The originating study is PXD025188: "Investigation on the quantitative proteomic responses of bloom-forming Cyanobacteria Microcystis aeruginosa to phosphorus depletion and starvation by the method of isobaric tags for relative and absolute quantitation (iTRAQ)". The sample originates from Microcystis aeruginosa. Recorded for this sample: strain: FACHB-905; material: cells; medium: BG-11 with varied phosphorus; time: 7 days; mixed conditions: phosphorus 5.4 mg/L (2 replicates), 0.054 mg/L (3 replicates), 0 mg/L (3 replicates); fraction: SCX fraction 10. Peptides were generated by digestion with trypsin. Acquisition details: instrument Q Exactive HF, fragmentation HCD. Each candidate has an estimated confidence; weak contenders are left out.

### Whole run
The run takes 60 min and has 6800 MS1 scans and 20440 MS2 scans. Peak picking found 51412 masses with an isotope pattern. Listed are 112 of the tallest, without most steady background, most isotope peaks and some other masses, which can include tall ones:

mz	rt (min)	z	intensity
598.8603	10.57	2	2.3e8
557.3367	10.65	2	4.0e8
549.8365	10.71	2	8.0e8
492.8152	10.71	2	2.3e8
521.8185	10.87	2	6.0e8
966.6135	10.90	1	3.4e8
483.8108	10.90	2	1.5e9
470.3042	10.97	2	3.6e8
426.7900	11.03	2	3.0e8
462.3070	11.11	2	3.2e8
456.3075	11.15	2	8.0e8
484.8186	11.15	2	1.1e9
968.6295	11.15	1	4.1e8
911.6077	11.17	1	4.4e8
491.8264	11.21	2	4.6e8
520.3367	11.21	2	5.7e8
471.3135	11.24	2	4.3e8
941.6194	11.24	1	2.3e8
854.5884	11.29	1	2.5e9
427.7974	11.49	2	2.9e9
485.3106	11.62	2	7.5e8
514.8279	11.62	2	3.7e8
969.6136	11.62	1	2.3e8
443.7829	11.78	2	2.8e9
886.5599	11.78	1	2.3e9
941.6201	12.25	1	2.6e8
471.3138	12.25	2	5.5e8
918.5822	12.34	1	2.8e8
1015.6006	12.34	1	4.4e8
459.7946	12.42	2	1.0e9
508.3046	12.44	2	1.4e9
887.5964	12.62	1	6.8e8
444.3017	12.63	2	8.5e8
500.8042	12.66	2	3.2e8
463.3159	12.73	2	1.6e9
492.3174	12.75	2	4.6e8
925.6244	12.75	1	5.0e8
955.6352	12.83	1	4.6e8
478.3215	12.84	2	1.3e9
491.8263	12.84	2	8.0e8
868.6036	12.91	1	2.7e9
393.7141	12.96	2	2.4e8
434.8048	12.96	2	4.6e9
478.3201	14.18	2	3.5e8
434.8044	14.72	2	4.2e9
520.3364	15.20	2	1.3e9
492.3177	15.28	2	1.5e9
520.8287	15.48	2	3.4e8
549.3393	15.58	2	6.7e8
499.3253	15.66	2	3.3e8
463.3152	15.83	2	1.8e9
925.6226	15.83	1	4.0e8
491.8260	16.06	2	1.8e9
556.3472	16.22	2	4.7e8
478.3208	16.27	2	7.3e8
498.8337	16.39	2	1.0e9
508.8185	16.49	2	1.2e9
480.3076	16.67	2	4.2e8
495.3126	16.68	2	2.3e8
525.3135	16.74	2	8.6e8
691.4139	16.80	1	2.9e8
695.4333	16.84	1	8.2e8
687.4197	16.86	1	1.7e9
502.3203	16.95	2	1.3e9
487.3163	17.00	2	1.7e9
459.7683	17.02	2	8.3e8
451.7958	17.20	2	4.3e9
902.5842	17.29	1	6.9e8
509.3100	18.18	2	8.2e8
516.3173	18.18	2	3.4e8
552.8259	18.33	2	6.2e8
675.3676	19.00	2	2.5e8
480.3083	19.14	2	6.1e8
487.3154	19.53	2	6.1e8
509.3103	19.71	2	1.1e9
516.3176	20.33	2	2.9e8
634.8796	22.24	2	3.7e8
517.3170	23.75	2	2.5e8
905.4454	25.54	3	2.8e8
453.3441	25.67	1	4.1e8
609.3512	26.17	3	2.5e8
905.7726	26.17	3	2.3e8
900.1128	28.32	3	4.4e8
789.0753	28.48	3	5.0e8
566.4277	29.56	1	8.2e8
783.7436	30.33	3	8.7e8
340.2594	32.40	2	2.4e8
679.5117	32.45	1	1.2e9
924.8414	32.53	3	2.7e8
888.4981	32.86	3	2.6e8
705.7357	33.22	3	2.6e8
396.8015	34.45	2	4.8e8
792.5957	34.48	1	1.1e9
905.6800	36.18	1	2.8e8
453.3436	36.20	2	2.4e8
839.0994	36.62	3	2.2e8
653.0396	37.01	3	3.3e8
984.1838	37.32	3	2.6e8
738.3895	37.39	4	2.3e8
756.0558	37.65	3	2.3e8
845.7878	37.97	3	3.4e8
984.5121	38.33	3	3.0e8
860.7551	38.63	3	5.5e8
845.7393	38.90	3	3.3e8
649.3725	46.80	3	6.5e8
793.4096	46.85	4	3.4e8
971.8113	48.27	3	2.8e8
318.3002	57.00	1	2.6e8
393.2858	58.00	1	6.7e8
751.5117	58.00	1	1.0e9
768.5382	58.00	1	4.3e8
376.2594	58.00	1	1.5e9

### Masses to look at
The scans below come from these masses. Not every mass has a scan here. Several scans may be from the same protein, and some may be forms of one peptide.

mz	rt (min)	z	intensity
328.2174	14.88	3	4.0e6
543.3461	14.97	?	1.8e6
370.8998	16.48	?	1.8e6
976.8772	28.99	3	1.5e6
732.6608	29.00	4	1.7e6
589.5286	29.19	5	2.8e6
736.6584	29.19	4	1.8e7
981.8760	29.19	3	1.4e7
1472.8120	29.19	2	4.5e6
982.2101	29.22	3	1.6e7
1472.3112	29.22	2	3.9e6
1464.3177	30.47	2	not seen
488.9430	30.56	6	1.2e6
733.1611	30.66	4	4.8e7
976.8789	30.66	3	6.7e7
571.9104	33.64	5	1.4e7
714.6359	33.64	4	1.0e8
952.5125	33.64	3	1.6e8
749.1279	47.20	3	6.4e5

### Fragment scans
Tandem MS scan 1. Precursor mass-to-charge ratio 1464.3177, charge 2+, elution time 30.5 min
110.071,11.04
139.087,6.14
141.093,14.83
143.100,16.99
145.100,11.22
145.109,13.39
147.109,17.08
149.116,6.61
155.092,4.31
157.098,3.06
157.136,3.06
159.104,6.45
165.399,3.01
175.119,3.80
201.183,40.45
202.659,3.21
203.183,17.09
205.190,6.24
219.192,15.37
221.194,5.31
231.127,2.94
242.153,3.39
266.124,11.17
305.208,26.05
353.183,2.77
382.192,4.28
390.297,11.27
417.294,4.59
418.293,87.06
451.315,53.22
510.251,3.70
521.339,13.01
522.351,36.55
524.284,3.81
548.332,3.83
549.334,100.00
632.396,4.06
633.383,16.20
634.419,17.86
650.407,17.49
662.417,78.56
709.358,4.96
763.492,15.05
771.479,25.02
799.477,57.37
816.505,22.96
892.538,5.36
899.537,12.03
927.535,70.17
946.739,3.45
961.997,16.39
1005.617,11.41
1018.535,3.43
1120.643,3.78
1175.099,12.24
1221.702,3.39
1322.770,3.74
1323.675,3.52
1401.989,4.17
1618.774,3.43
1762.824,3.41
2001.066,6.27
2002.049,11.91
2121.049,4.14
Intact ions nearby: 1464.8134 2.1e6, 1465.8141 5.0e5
Identified fragments: 451.32 y1, 522.35 y2, 650.41 y3, 763.49 y4, 892.54 y5, 1005.62 y6, 1120.64 y7, 1221.70 y8, 2001.07 y17, 418.29 b1, 549.33 b2, 662.42 b3, 799.48 b4, 927.54 b5, 962.00 b16^2, 1018.54 b17^2, 632.40 y3-H2O, 633.38 y3-NH3, 390.30 a1, 521.34 a2, 634.42 a3, 771.48 a4, 899.54 a5, 266.12 int HQ, 110.07 immonium H, 305.21 tag ion
Peptide matches:
* [iTRAQ8plex]-IMIHQPLGGAQGQATDIEIQAK[iTRAQ8plex], 99%
Protein: ATP-dependent Clp protease proteolytic subunit (clpP, B0JSW5)

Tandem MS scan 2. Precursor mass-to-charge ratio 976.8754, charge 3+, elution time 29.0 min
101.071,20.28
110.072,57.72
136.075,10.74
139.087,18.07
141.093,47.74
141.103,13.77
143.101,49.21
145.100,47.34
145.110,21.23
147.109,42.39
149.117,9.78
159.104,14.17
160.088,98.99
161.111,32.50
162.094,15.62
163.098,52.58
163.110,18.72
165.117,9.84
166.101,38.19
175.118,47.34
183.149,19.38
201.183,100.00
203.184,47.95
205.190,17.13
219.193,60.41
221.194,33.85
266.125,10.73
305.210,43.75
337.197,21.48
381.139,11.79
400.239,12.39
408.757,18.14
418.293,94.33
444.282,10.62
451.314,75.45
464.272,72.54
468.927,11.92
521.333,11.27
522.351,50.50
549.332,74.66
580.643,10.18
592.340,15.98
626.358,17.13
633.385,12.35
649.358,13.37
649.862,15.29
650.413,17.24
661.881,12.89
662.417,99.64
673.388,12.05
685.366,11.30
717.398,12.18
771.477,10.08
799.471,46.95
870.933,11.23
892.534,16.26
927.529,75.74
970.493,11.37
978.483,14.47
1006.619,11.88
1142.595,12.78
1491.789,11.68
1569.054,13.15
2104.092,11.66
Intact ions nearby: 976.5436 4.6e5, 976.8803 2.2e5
Identified fragments: 451.31 y1, 522.35 y2, 650.41 y3, 892.53 y5, 418.29 b1, 549.33 b2, 662.42 b3, 799.47 b4, 400.24 b4^2, 927.53 b5, 464.27 b5^2, 626.36 b9^2, 661.88 b10^2, 633.39 y3-NH3, 717.40 b11-NH3^2, 521.33 a2, 771.48 a4, 101.07 immonium Q, 110.07 immonium H, 305.21 tag ion
Peptide matches:
* [iTRAQ8plex]-IMIHQPLGGAQGQATDIEIQAK[iTRAQ8plex] via the M+1 peak, 80%
* [iTRAQ8plex]-IMIHQPLGGAQ[Deamidated]GQATDIEIQAK[iTRAQ8plex], 10%
* [iTRAQ8plex]-IMIHQPLGGAQGQ[Deamidated]ATDIEIQAK[iTRAQ8plex], 5%
Deamidation and a 13C precursor both add about 1 Da.
Protein: ATP-dependent Clp protease proteolytic subunit (clpP, B0JSW5)

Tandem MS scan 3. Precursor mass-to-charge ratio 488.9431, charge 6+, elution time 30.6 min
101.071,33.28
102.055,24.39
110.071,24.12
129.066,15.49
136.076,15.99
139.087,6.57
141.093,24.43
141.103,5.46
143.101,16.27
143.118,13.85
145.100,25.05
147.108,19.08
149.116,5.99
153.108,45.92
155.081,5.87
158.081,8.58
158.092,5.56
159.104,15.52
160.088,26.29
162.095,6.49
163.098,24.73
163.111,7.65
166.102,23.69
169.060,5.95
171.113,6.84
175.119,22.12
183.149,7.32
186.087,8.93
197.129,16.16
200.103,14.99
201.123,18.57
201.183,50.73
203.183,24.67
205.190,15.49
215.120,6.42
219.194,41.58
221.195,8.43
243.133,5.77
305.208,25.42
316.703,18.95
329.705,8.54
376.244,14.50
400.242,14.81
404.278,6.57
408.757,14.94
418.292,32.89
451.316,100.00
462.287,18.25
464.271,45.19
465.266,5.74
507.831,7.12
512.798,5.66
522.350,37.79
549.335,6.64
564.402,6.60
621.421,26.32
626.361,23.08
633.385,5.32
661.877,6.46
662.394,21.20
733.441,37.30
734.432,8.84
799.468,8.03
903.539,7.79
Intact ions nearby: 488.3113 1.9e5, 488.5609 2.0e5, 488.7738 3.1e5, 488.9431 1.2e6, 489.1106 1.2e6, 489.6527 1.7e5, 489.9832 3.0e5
Identified fragments: 451.32 y1, 522.35 y2, 418.29 b1, 549.34 b2, 799.47 b4, 400.24 b4^2, 464.27 b5^2, 512.80 b6^2, 626.36 b9^2, 661.88 b10^2, 633.39 y3-NH3, 186.09 int GGA, 101.07 immonium Q, 102.06 immonium E, 110.07 immonium H
Peptide matches:
* [iTRAQ8plex]-IMIHQPLGGAQGQATDIEIQAK[iTRAQ8plex] via the M+1 peak, 85%
Protein: ATP-dependent Clp protease proteolytic subunit (clpP, B0JSW5)

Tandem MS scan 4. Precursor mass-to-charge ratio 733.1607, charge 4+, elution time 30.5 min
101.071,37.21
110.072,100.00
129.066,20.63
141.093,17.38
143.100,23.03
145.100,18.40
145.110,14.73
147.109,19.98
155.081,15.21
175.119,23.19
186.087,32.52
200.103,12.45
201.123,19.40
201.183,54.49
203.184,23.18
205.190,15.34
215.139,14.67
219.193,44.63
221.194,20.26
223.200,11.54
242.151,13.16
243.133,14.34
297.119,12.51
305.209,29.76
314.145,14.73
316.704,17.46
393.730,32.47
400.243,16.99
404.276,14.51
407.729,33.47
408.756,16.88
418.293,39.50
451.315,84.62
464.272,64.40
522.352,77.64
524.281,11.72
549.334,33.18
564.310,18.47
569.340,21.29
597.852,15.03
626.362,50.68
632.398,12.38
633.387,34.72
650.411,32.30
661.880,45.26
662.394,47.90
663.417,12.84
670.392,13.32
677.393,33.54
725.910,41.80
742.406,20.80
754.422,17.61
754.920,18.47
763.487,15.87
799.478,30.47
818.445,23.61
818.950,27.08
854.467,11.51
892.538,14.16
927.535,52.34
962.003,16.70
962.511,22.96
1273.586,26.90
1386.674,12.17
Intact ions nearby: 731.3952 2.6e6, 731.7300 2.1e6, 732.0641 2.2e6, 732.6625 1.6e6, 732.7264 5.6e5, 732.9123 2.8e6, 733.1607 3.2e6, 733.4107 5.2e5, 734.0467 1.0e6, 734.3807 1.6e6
Identified fragments: 451.32 y1, 522.35 y2, 650.41 y3, 892.54 y5, 418.29 b1, 549.33 b2, 799.48 b4, 400.24 b4^2, 927.54 b5, 464.27 b5^2, 569.34 b7^2, 597.85 b8^2, 626.36 b9^2, 661.88 b10^2, 725.91 b11^2, 754.42 b12^2, 818.45 b13^2, 962.00 b16^2, 632.40 y3-H2O, 633.39 y3-NH3, 129.07 int GA, 186.09 int QG, 200.10 int AQ, 215.14 int IE-CO, 242.15 int IQ, 243.13 int IE, 314.15 int QGQ, 524.28 int PLGGAQ, 101.07 immonium Q, 110.07 immonium H, 305.21 tag ion, 754.92 b12^2 iso1, 818.95 b13^2 iso1, 962.51 b16^2 iso1
Peptide matches:
* [iTRAQ8plex]-IMIHQPLGGAQGQATDIEIQAK[iTRAQ8plex] via the M+2 peak, 98%
Protein: ATP-dependent Clp protease proteolytic subunit (clpP, B0JSW5)

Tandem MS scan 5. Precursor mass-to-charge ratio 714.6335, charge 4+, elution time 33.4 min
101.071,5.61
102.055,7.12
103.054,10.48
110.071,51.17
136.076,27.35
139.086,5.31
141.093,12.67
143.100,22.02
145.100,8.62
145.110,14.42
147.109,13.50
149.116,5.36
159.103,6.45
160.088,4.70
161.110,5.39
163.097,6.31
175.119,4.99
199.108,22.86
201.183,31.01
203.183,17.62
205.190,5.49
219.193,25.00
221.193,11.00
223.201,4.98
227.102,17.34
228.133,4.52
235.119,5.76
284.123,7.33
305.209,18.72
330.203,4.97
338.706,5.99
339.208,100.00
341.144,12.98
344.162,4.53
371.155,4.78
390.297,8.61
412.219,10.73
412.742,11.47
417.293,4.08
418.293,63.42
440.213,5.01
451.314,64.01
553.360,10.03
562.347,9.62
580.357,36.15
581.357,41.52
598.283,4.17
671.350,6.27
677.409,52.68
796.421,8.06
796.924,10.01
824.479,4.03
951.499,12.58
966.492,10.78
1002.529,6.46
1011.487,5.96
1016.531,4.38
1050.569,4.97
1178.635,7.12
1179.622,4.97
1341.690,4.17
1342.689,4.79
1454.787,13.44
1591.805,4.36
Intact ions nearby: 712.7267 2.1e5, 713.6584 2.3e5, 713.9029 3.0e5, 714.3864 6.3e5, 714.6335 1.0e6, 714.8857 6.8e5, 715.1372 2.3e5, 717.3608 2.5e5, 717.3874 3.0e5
Identified fragments: 451.31 y1, 580.36 y2, 677.41 y3, 339.21 y3^2, 824.48 y4, 412.74 y4^2, 418.29 b1, 581.36 b2, 951.50 b6, 1050.57 b7, 1178.64 b8, 1341.69 b9, 1454.79 b10, 796.42 b11^2, 966.49 b15^2, 562.35 y2-H2O, 330.20 y3-H2O^2, 390.30 a1, 553.36 a2, 199.11 int PE-CO, 227.10 int PE, 228.13 int VQ, 235.12 int HP, 284.12 int PAD, 341.14 int PADG, 371.16 int PSGE, 440.21 int PADGV, 598.28 int PSGEVQ, 101.07 immonium Q, 102.06 immonium E, 110.07 immonium H, 136.08 immonium Y, 305.21 tag ion, 796.92 b11^2 iso1, 1342.69 b9 iso1
Peptide matches:
* [iTRAQ8plex]-IYPSGEVQYLHPADGVFPEK[iTRAQ8plex] via the M+1 peak, 99%
Protein: Photosystem I reaction center subunit II (psaD, B0JH00)

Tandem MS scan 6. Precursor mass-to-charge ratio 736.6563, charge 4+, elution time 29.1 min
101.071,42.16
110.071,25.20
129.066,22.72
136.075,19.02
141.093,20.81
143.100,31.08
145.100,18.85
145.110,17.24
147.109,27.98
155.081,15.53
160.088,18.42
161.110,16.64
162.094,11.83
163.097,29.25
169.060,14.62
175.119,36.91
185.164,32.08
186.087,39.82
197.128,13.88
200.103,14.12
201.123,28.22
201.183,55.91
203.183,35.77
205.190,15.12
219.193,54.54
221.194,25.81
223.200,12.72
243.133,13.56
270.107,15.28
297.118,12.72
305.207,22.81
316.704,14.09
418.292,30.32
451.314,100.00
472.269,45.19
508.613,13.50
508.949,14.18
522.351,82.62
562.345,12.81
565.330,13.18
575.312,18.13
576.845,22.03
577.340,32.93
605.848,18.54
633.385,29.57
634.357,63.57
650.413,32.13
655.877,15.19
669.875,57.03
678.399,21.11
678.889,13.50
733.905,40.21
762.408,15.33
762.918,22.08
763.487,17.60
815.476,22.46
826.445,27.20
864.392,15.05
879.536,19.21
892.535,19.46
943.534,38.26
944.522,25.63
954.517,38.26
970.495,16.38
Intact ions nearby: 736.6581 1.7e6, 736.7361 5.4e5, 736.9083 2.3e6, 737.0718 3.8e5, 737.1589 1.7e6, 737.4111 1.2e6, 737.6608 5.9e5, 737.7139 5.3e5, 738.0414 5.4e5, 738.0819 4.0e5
Relative to scan 1, the neutral mass is about 15.98 Da heavier. The peaks in common include scan 1's b1, y1, y2, y3, y4 and y5.
Identified fragments: 451.31 y1, 522.35 y2, 650.41 y3, 763.49 y4, 892.54 y5, 418.29 b1, 565.33 b2, 815.48 b4, 943.53 b5, 472.27 b5^2, 577.34 b7^2, 605.85 b8^2, 634.36 b9^2, 669.88 b10^2, 733.91 b11^2, 762.41 b12^2, 826.45 b13^2, 633.39 y3-NH3, 879.54 b5-CH4SO, 129.07 int GA, 186.09 int QG, 200.10 int AQ, 243.13 int IE, 101.07 immonium Q, 110.07 immonium H
Peptide matches:
* [iTRAQ8plex]-IM[Oxidation]IHQPLGGAQGQATDIEIQAK[iTRAQ8plex], 99%
Protein: ATP-dependent Clp protease proteolytic subunit (clpP, B0JSW5)

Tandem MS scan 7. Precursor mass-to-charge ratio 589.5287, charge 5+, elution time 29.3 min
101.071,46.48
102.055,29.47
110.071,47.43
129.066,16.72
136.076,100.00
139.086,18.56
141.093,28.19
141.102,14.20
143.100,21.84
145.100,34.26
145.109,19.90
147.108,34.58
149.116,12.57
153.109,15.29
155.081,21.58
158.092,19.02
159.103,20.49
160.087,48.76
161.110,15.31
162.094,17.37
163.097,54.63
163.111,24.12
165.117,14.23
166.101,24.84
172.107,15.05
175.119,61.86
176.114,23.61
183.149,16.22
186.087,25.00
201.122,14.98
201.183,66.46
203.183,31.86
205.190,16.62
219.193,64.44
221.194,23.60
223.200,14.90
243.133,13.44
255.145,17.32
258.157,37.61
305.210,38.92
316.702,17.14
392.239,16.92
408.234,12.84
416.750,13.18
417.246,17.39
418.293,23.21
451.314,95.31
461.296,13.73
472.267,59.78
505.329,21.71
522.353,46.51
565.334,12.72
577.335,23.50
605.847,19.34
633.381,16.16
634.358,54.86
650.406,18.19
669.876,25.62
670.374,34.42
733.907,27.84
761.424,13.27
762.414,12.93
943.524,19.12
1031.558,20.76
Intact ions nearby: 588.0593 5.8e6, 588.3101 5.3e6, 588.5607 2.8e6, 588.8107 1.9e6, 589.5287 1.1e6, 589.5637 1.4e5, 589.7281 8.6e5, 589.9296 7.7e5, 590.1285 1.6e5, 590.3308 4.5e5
The same neutral mass as scan 6, at another charge and at about the same time. Shared peaks include scan 6's b8^2, b9^2, b10^2, b11^2, b12^2, y1, y2 and y3.
Identified fragments: 451.31 y1, 522.35 y2, 650.41 y3, 418.29 b1, 565.33 b2, 408.23 b4^2, 943.52 b5, 472.27 b5^2, 577.34 b7^2, 605.85 b8^2, 634.36 b9^2, 669.88 b10^2, 733.91 b11^2, 762.41 b12^2, 505.33 y2-NH3, 633.38 y3-NH3, 186.09 int GGA, 101.07 immonium Q, 102.06 immonium E, 110.07 immonium H, 305.21 tag ion, 670.37 b10^2 iso1
Peptide matches:
* [iTRAQ8plex]-IM[Oxidation]IHQPLGGAQGQATDIEIQAK[iTRAQ8plex], 99%
Protein: ATP-dependent Clp protease proteolytic subunit (clpP, B0JSW5)

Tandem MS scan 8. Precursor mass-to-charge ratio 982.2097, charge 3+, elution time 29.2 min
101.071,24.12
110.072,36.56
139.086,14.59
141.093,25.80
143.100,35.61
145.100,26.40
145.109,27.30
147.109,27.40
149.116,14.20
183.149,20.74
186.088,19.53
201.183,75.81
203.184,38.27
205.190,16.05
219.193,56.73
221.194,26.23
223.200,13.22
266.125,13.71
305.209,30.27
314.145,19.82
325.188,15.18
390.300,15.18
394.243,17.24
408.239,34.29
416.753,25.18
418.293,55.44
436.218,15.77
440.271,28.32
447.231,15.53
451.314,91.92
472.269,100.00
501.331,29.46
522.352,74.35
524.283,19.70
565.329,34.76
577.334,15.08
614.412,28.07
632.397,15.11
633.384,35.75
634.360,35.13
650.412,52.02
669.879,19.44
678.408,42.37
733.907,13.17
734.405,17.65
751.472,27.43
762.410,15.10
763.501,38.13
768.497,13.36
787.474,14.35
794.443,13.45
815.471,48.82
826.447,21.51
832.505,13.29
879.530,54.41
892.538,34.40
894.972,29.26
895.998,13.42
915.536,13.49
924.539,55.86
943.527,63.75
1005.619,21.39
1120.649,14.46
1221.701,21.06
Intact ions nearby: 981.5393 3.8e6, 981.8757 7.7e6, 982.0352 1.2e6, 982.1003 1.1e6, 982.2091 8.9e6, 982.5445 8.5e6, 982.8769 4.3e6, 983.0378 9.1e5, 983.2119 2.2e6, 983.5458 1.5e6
Identified fragments: 451.31 y1, 522.35 y2, 650.41 y3, 763.50 y4, 892.54 y5, 1005.62 y6, 1120.65 y7, 1221.70 y8, 418.29 b1, 565.33 b2, 678.41 b3, 815.47 b4, 408.24 b4^2, 943.53 b5, 472.27 b5^2, 577.33 b7^2, 634.36 b9^2, 669.88 b10^2, 733.91 b11^2, 762.41 b12^2, 826.45 b13^2, 632.40 y3-H2O, 633.38 y3-NH3, 794.44 y12-H2O^2, 501.33 b2-CH4SO, 614.41 b3-CH4SO, 751.47 b4-CH4SO, 879.53 b5-CH4SO, 390.30 a1, 787.47 a4, 915.54 a5, 186.09 int QG, 266.13 int HQ, 314.15 int QGQ, 325.19 int PLGG, 524.28 int PLGGAQ, 101.07 immonium Q, 110.07 immonium H, 305.21 tag ion, 734.41 b11^2 iso1
Peptide matches:
* [iTRAQ8plex]-IM[Oxidation]IHQPLGGAQGQATDIEIQAK[iTRAQ8plex] via the M+1 peak, 99%
Protein: ATP-dependent Clp protease proteolytic subunit (clpP, B0JSW5)

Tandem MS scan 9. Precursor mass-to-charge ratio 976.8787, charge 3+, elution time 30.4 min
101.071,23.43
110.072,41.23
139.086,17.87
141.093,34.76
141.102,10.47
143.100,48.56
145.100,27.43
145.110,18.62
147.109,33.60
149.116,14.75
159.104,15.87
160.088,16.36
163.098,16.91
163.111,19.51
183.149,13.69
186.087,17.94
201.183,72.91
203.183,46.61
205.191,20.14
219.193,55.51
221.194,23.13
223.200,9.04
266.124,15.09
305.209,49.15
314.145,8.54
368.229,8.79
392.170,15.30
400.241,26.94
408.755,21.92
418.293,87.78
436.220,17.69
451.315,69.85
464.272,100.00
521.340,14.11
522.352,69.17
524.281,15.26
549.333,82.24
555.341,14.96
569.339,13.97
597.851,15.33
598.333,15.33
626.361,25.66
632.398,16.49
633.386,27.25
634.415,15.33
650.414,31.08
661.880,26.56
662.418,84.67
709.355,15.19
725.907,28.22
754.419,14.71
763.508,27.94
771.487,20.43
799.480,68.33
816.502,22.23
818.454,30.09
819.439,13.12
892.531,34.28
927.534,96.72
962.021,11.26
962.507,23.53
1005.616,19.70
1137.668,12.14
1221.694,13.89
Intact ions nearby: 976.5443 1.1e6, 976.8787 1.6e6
Identified fragments: 451.32 y1, 522.35 y2, 650.41 y3, 892.53 y5, 1005.62 y6, 1221.69 y8, 418.29 b1, 549.33 b2, 662.42 b3, 799.48 b4, 400.24 b4^2, 927.53 b5, 464.27 b5^2, 1137.67 b7, 569.34 b7^2, 597.85 b8^2, 626.36 b9^2, 661.88 b10^2, 725.91 b11^2, 754.42 b12^2, 818.45 b13^2, 632.40 y3-H2O, 633.39 y3-NH3, 521.34 a2, 634.42 a3, 771.49 a4, 186.09 int QG, 266.12 int HQ, 314.15 int QGQ, 524.28 int PLGGAQ, 101.07 immonium Q, 110.07 immonium H, 305.21 tag ion
Peptide matches:
* [iTRAQ8plex]-IMIHQPLGGAQGQATDIEIQAK[iTRAQ8plex] via the M+1 peak, 99%
Protein: ATP-dependent Clp protease proteolytic subunit (clpP, B0JSW5)

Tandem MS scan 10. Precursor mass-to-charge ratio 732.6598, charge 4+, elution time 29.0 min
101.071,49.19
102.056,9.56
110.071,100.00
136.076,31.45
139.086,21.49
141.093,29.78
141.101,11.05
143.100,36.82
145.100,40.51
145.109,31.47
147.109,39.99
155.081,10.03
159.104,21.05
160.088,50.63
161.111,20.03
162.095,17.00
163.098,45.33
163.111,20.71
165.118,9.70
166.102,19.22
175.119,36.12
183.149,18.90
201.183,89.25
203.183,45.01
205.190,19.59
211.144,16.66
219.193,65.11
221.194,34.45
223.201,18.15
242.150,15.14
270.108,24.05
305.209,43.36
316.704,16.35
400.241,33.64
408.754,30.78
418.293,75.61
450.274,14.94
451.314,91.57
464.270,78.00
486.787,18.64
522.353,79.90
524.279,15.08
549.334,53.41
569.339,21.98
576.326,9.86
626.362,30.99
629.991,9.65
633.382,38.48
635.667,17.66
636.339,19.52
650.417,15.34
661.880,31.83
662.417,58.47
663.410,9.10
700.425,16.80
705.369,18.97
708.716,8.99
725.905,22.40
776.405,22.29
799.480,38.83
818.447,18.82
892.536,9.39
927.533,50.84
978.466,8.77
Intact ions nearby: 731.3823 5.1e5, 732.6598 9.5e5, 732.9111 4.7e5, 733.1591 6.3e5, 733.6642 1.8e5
Same neutral mass as scan 1, at another charge. The peaks in common include scan 1's b2, b3, b4, b5, y1, y2, y3 and y5.
Identified fragments: 451.31 y1, 522.35 y2, 650.42 y3, 892.54 y5, 418.29 b1, 549.33 b2, 662.42 b3, 799.48 b4, 400.24 b4^2, 927.53 b5, 464.27 b5^2, 569.34 b7^2, 626.36 b9^2, 661.88 b10^2, 725.91 b11^2, 818.45 b13^2, 633.38 y3-NH3, 183.15 int PL-CO, 211.14 int PL, 242.15 int IQ, 524.28 int PLGGAQ, 101.07 immonium Q, 102.06 immonium E, 110.07 immonium H, 305.21 tag ion
Peptide matches:
* [iTRAQ8plex]-IMIHQPLGGAQGQATDIEIQAK[iTRAQ8plex], 99%
Protein: ATP-dependent Clp protease proteolytic subunit (clpP, B0JSW5)

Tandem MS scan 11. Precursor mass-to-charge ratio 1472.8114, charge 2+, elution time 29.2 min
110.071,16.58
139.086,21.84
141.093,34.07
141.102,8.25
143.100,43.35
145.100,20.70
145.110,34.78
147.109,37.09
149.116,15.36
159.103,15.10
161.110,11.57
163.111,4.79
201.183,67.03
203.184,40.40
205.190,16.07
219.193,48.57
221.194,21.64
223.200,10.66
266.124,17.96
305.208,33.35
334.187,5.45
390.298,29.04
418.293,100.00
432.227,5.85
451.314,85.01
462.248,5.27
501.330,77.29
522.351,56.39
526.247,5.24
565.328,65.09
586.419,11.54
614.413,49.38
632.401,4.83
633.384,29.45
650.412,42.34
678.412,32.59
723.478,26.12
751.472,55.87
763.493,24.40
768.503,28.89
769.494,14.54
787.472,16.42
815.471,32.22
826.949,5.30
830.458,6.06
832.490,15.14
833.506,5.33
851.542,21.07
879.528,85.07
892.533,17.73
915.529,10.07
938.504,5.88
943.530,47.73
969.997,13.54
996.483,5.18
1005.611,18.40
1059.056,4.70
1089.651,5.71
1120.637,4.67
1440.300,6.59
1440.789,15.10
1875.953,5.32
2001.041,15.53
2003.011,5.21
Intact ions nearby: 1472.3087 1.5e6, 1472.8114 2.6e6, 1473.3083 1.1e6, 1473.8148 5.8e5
Identified fragments: 451.31 y1, 522.35 y2, 650.41 y3, 763.49 y4, 892.53 y5, 1005.61 y6, 1120.64 y7, 418.29 b1, 565.33 b2, 678.41 b3, 815.47 b4, 943.53 b5, 970.00 b16^2, 632.40 y3-H2O, 633.38 y3-NH3, 501.33 b2-CH4SO, 614.41 b3-CH4SO, 751.47 b4-CH4SO, 879.53 b5-CH4SO, 390.30 a1, 787.47 a4, 915.53 a5, 1440.30 parent-CH4SO^2, 110.07 immonium H, 305.21 tag ion, 1440.79 parent-CH4SO^2 iso1
Peptide matches:
* [iTRAQ8plex]-IM[Oxidation]IHQPLGGAQGQATDIEIQAK[iTRAQ8plex] via the M+1 peak, 99%
Protein: ATP-dependent Clp protease proteolytic subunit (clpP, B0JSW5)

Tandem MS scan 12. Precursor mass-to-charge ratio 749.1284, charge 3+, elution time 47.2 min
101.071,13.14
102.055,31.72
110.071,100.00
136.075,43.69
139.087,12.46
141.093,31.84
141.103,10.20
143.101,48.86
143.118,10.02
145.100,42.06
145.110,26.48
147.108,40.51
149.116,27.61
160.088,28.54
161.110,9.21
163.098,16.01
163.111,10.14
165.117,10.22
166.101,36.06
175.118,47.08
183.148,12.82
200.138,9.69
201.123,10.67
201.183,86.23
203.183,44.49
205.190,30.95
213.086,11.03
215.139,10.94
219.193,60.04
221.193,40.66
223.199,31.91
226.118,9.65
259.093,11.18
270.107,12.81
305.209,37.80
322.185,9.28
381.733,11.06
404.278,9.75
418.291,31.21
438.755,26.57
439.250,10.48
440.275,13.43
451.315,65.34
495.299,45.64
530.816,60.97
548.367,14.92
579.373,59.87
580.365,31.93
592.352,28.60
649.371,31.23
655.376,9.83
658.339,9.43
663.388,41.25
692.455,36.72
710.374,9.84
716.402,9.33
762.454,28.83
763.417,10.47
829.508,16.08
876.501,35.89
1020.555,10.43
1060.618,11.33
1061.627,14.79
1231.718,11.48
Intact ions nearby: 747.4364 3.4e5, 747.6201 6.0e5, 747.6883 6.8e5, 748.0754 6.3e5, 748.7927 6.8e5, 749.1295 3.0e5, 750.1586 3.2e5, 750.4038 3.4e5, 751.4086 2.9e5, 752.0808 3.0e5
Identified fragments: 451.32 y1, 579.37 y3, 692.46 y4, 829.51 y5, 592.35 b3, 663.39 b4, 762.45 b5, 876.50 b6, 1060.62 b8, 322.19 int LAH, 110.07 immonium H, 305.21 tag ion, 1061.63 b8 iso1
Peptide matches:
* [iTRAQ8plex]-STVAVNIAVALAHLGAK[iTRAQ8plex] via the M+2 peak, 99%
Protein: Iron-sulfur cluster carrier protein (MAE_24150, B0JH85)

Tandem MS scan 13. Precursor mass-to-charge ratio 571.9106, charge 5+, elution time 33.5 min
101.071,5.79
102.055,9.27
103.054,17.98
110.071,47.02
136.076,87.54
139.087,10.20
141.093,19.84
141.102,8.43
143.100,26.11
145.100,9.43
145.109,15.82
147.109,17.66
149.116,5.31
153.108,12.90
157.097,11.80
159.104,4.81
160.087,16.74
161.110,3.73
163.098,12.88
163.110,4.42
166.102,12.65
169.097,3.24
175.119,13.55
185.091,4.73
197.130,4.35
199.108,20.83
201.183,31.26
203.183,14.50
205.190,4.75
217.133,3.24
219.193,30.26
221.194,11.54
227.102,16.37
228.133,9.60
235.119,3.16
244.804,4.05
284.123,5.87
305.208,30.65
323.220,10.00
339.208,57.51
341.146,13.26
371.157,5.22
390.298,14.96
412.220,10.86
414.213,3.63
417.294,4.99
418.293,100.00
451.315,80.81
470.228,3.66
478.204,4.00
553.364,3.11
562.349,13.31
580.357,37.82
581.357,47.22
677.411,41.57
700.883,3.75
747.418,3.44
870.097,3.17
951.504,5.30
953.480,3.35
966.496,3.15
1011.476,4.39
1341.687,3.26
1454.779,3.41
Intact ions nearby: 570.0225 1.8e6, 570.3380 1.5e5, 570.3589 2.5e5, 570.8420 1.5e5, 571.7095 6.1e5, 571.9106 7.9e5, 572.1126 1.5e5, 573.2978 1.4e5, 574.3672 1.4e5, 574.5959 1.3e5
Identified fragments: 451.32 y1, 580.36 y2, 677.41 y3, 339.21 y3^2, 418.29 b1, 581.36 b2, 951.50 b6, 1341.69 b9, 1454.78 b10, 966.50 b15^2, 562.35 y2-H2O, 390.30 a1, 553.36 a2, 141.10 int PA-CO, 157.10 int GV, 169.10 int PA, 185.09 int PS, 199.11 int PE-CO, 227.10 int PE, 228.13 int VQ, 235.12 int HP, 284.12 int PAD, 341.15 int PADG, 371.16 int PSGE, 414.21 int YLH, 101.07 immonium Q, 102.06 immonium E, 110.07 immonium H, 136.08 immonium Y, 305.21 tag ion
Peptide matches:
* [iTRAQ8plex]-IYPSGEVQYLHPADGVFPEK[iTRAQ8plex] via the M+1 peak, 90%
Protein: Photosystem I reaction center subunit II (psaD, B0JH00)

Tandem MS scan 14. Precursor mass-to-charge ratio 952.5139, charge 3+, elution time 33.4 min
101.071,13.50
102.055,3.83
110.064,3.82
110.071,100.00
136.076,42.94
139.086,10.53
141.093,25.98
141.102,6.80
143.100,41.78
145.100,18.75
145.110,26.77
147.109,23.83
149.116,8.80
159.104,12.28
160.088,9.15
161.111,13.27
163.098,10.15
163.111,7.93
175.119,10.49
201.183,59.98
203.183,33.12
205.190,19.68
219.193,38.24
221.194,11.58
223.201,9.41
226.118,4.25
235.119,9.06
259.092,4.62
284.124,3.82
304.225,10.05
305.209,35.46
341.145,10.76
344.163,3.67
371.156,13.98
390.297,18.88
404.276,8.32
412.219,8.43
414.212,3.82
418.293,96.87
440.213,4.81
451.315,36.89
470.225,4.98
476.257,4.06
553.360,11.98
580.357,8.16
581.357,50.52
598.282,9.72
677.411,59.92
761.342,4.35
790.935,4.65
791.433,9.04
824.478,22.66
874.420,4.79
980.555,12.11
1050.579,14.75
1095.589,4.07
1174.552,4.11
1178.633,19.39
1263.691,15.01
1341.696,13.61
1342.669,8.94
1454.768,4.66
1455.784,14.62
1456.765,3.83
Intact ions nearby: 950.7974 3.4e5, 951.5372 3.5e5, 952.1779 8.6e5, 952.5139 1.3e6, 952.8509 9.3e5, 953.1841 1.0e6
Identified fragments: 451.32 y1, 580.36 y2, 677.41 y3, 824.48 y4, 980.56 y6, 1095.59 y7, 1263.69 y9, 418.29 b1, 581.36 b2, 1050.58 b7, 1178.63 b8, 1341.70 b9, 1454.77 b10, 390.30 a1, 553.36 a2, 235.12 int HP, 284.12 int PAD, 341.15 int PADG, 371.16 int PSGE, 414.21 int YLH, 440.21 int PADGV, 470.23 int PSGEV, 598.28 int PSGEVQ, 101.07 immonium Q, 102.06 immonium E, 110.07 immonium H, 136.08 immonium Y, 305.21 tag ion, 1455.78 b10 iso1
Peptide matches:
* [iTRAQ8plex]-IYPSGEVQYLHPADGVFPEK[iTRAQ8plex] via the M+1 peak, 99%
Protein: Photosystem I reaction center subunit II (psaD, B0JH00)

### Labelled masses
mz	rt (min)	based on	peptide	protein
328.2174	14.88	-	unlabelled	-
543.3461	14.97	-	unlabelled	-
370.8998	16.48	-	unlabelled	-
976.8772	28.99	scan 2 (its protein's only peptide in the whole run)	[iTRAQ8plex]-IMIHQPLGGAQGQATDIEIQAK[iTRAQ8plex] via the M+1 peak (uncertain)	clpP (rests on one peptide)
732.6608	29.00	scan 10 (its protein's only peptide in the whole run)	[iTRAQ8plex]-IMIHQPLGGAQGQATDIEIQAK[iTRAQ8plex]	clpP (rests on one peptide)
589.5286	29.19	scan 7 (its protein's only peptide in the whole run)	[iTRAQ8plex]-IM[Oxidation]IHQPLGGAQGQATDIEIQAK[iTRAQ8plex]	clpP (rests on one peptide)
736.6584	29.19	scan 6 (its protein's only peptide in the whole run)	[iTRAQ8plex]-IM[Oxidation]IHQPLGGAQGQATDIEIQAK[iTRAQ8plex]	clpP (rests on one peptide)
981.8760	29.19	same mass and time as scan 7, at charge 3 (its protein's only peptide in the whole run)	[iTRAQ8plex]-IM[Oxidation]IHQPLGGAQGQATDIEIQAK[iTRAQ8plex]	clpP (rests on one peptide)
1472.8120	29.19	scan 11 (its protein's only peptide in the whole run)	[iTRAQ8plex]-IM[Oxidation]IHQPLGGAQGQATDIEIQAK[iTRAQ8plex] via the M+1 peak	clpP (rests on one peptide)
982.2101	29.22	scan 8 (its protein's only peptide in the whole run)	[iTRAQ8plex]-IM[Oxidation]IHQPLGGAQGQATDIEIQAK[iTRAQ8plex] via the M+1 peak	clpP (rests on one peptide)
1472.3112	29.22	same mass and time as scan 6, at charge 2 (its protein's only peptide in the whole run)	[iTRAQ8plex]-IM[Oxidation]IHQPLGGAQGQATDIEIQAK[iTRAQ8plex]	clpP (rests on one peptide)
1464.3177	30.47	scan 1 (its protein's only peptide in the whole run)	[iTRAQ8plex]-IMIHQPLGGAQGQATDIEIQAK[iTRAQ8plex]	clpP (rests on one peptide)
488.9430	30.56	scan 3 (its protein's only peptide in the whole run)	[iTRAQ8plex]-IMIHQPLGGAQGQATDIEIQAK[iTRAQ8plex] via the M+1 peak	clpP (rests on one peptide)
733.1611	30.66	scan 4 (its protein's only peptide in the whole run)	[iTRAQ8plex]-IMIHQPLGGAQGQATDIEIQAK[iTRAQ8plex] via the M+2 peak	clpP (rests on one peptide)
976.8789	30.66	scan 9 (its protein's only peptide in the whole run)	[iTRAQ8plex]-IMIHQPLGGAQGQATDIEIQAK[iTRAQ8plex] via the M+1 peak	clpP (rests on one peptide)
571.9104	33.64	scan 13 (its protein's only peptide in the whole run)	[iTRAQ8plex]-IYPSGEVQYLHPADGVFPEK[iTRAQ8plex] via the M+1 peak	psaD (rests on one peptide)
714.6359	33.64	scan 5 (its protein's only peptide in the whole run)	[iTRAQ8plex]-IYPSGEVQYLHPADGVFPEK[iTRAQ8plex] via the M+1 peak	psaD (rests on one peptide)
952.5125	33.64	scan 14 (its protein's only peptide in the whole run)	[iTRAQ8plex]-IYPSGEVQYLHPADGVFPEK[iTRAQ8plex] via the M+1 peak	psaD (rests on one peptide)
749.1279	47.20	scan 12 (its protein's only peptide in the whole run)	[iTRAQ8plex]-STVAVNIAVALAHLGAK[iTRAQ8plex] via the M+2 peak	Iron-sulfur cluster carrier protein (B0JH85) (rests on one peptide)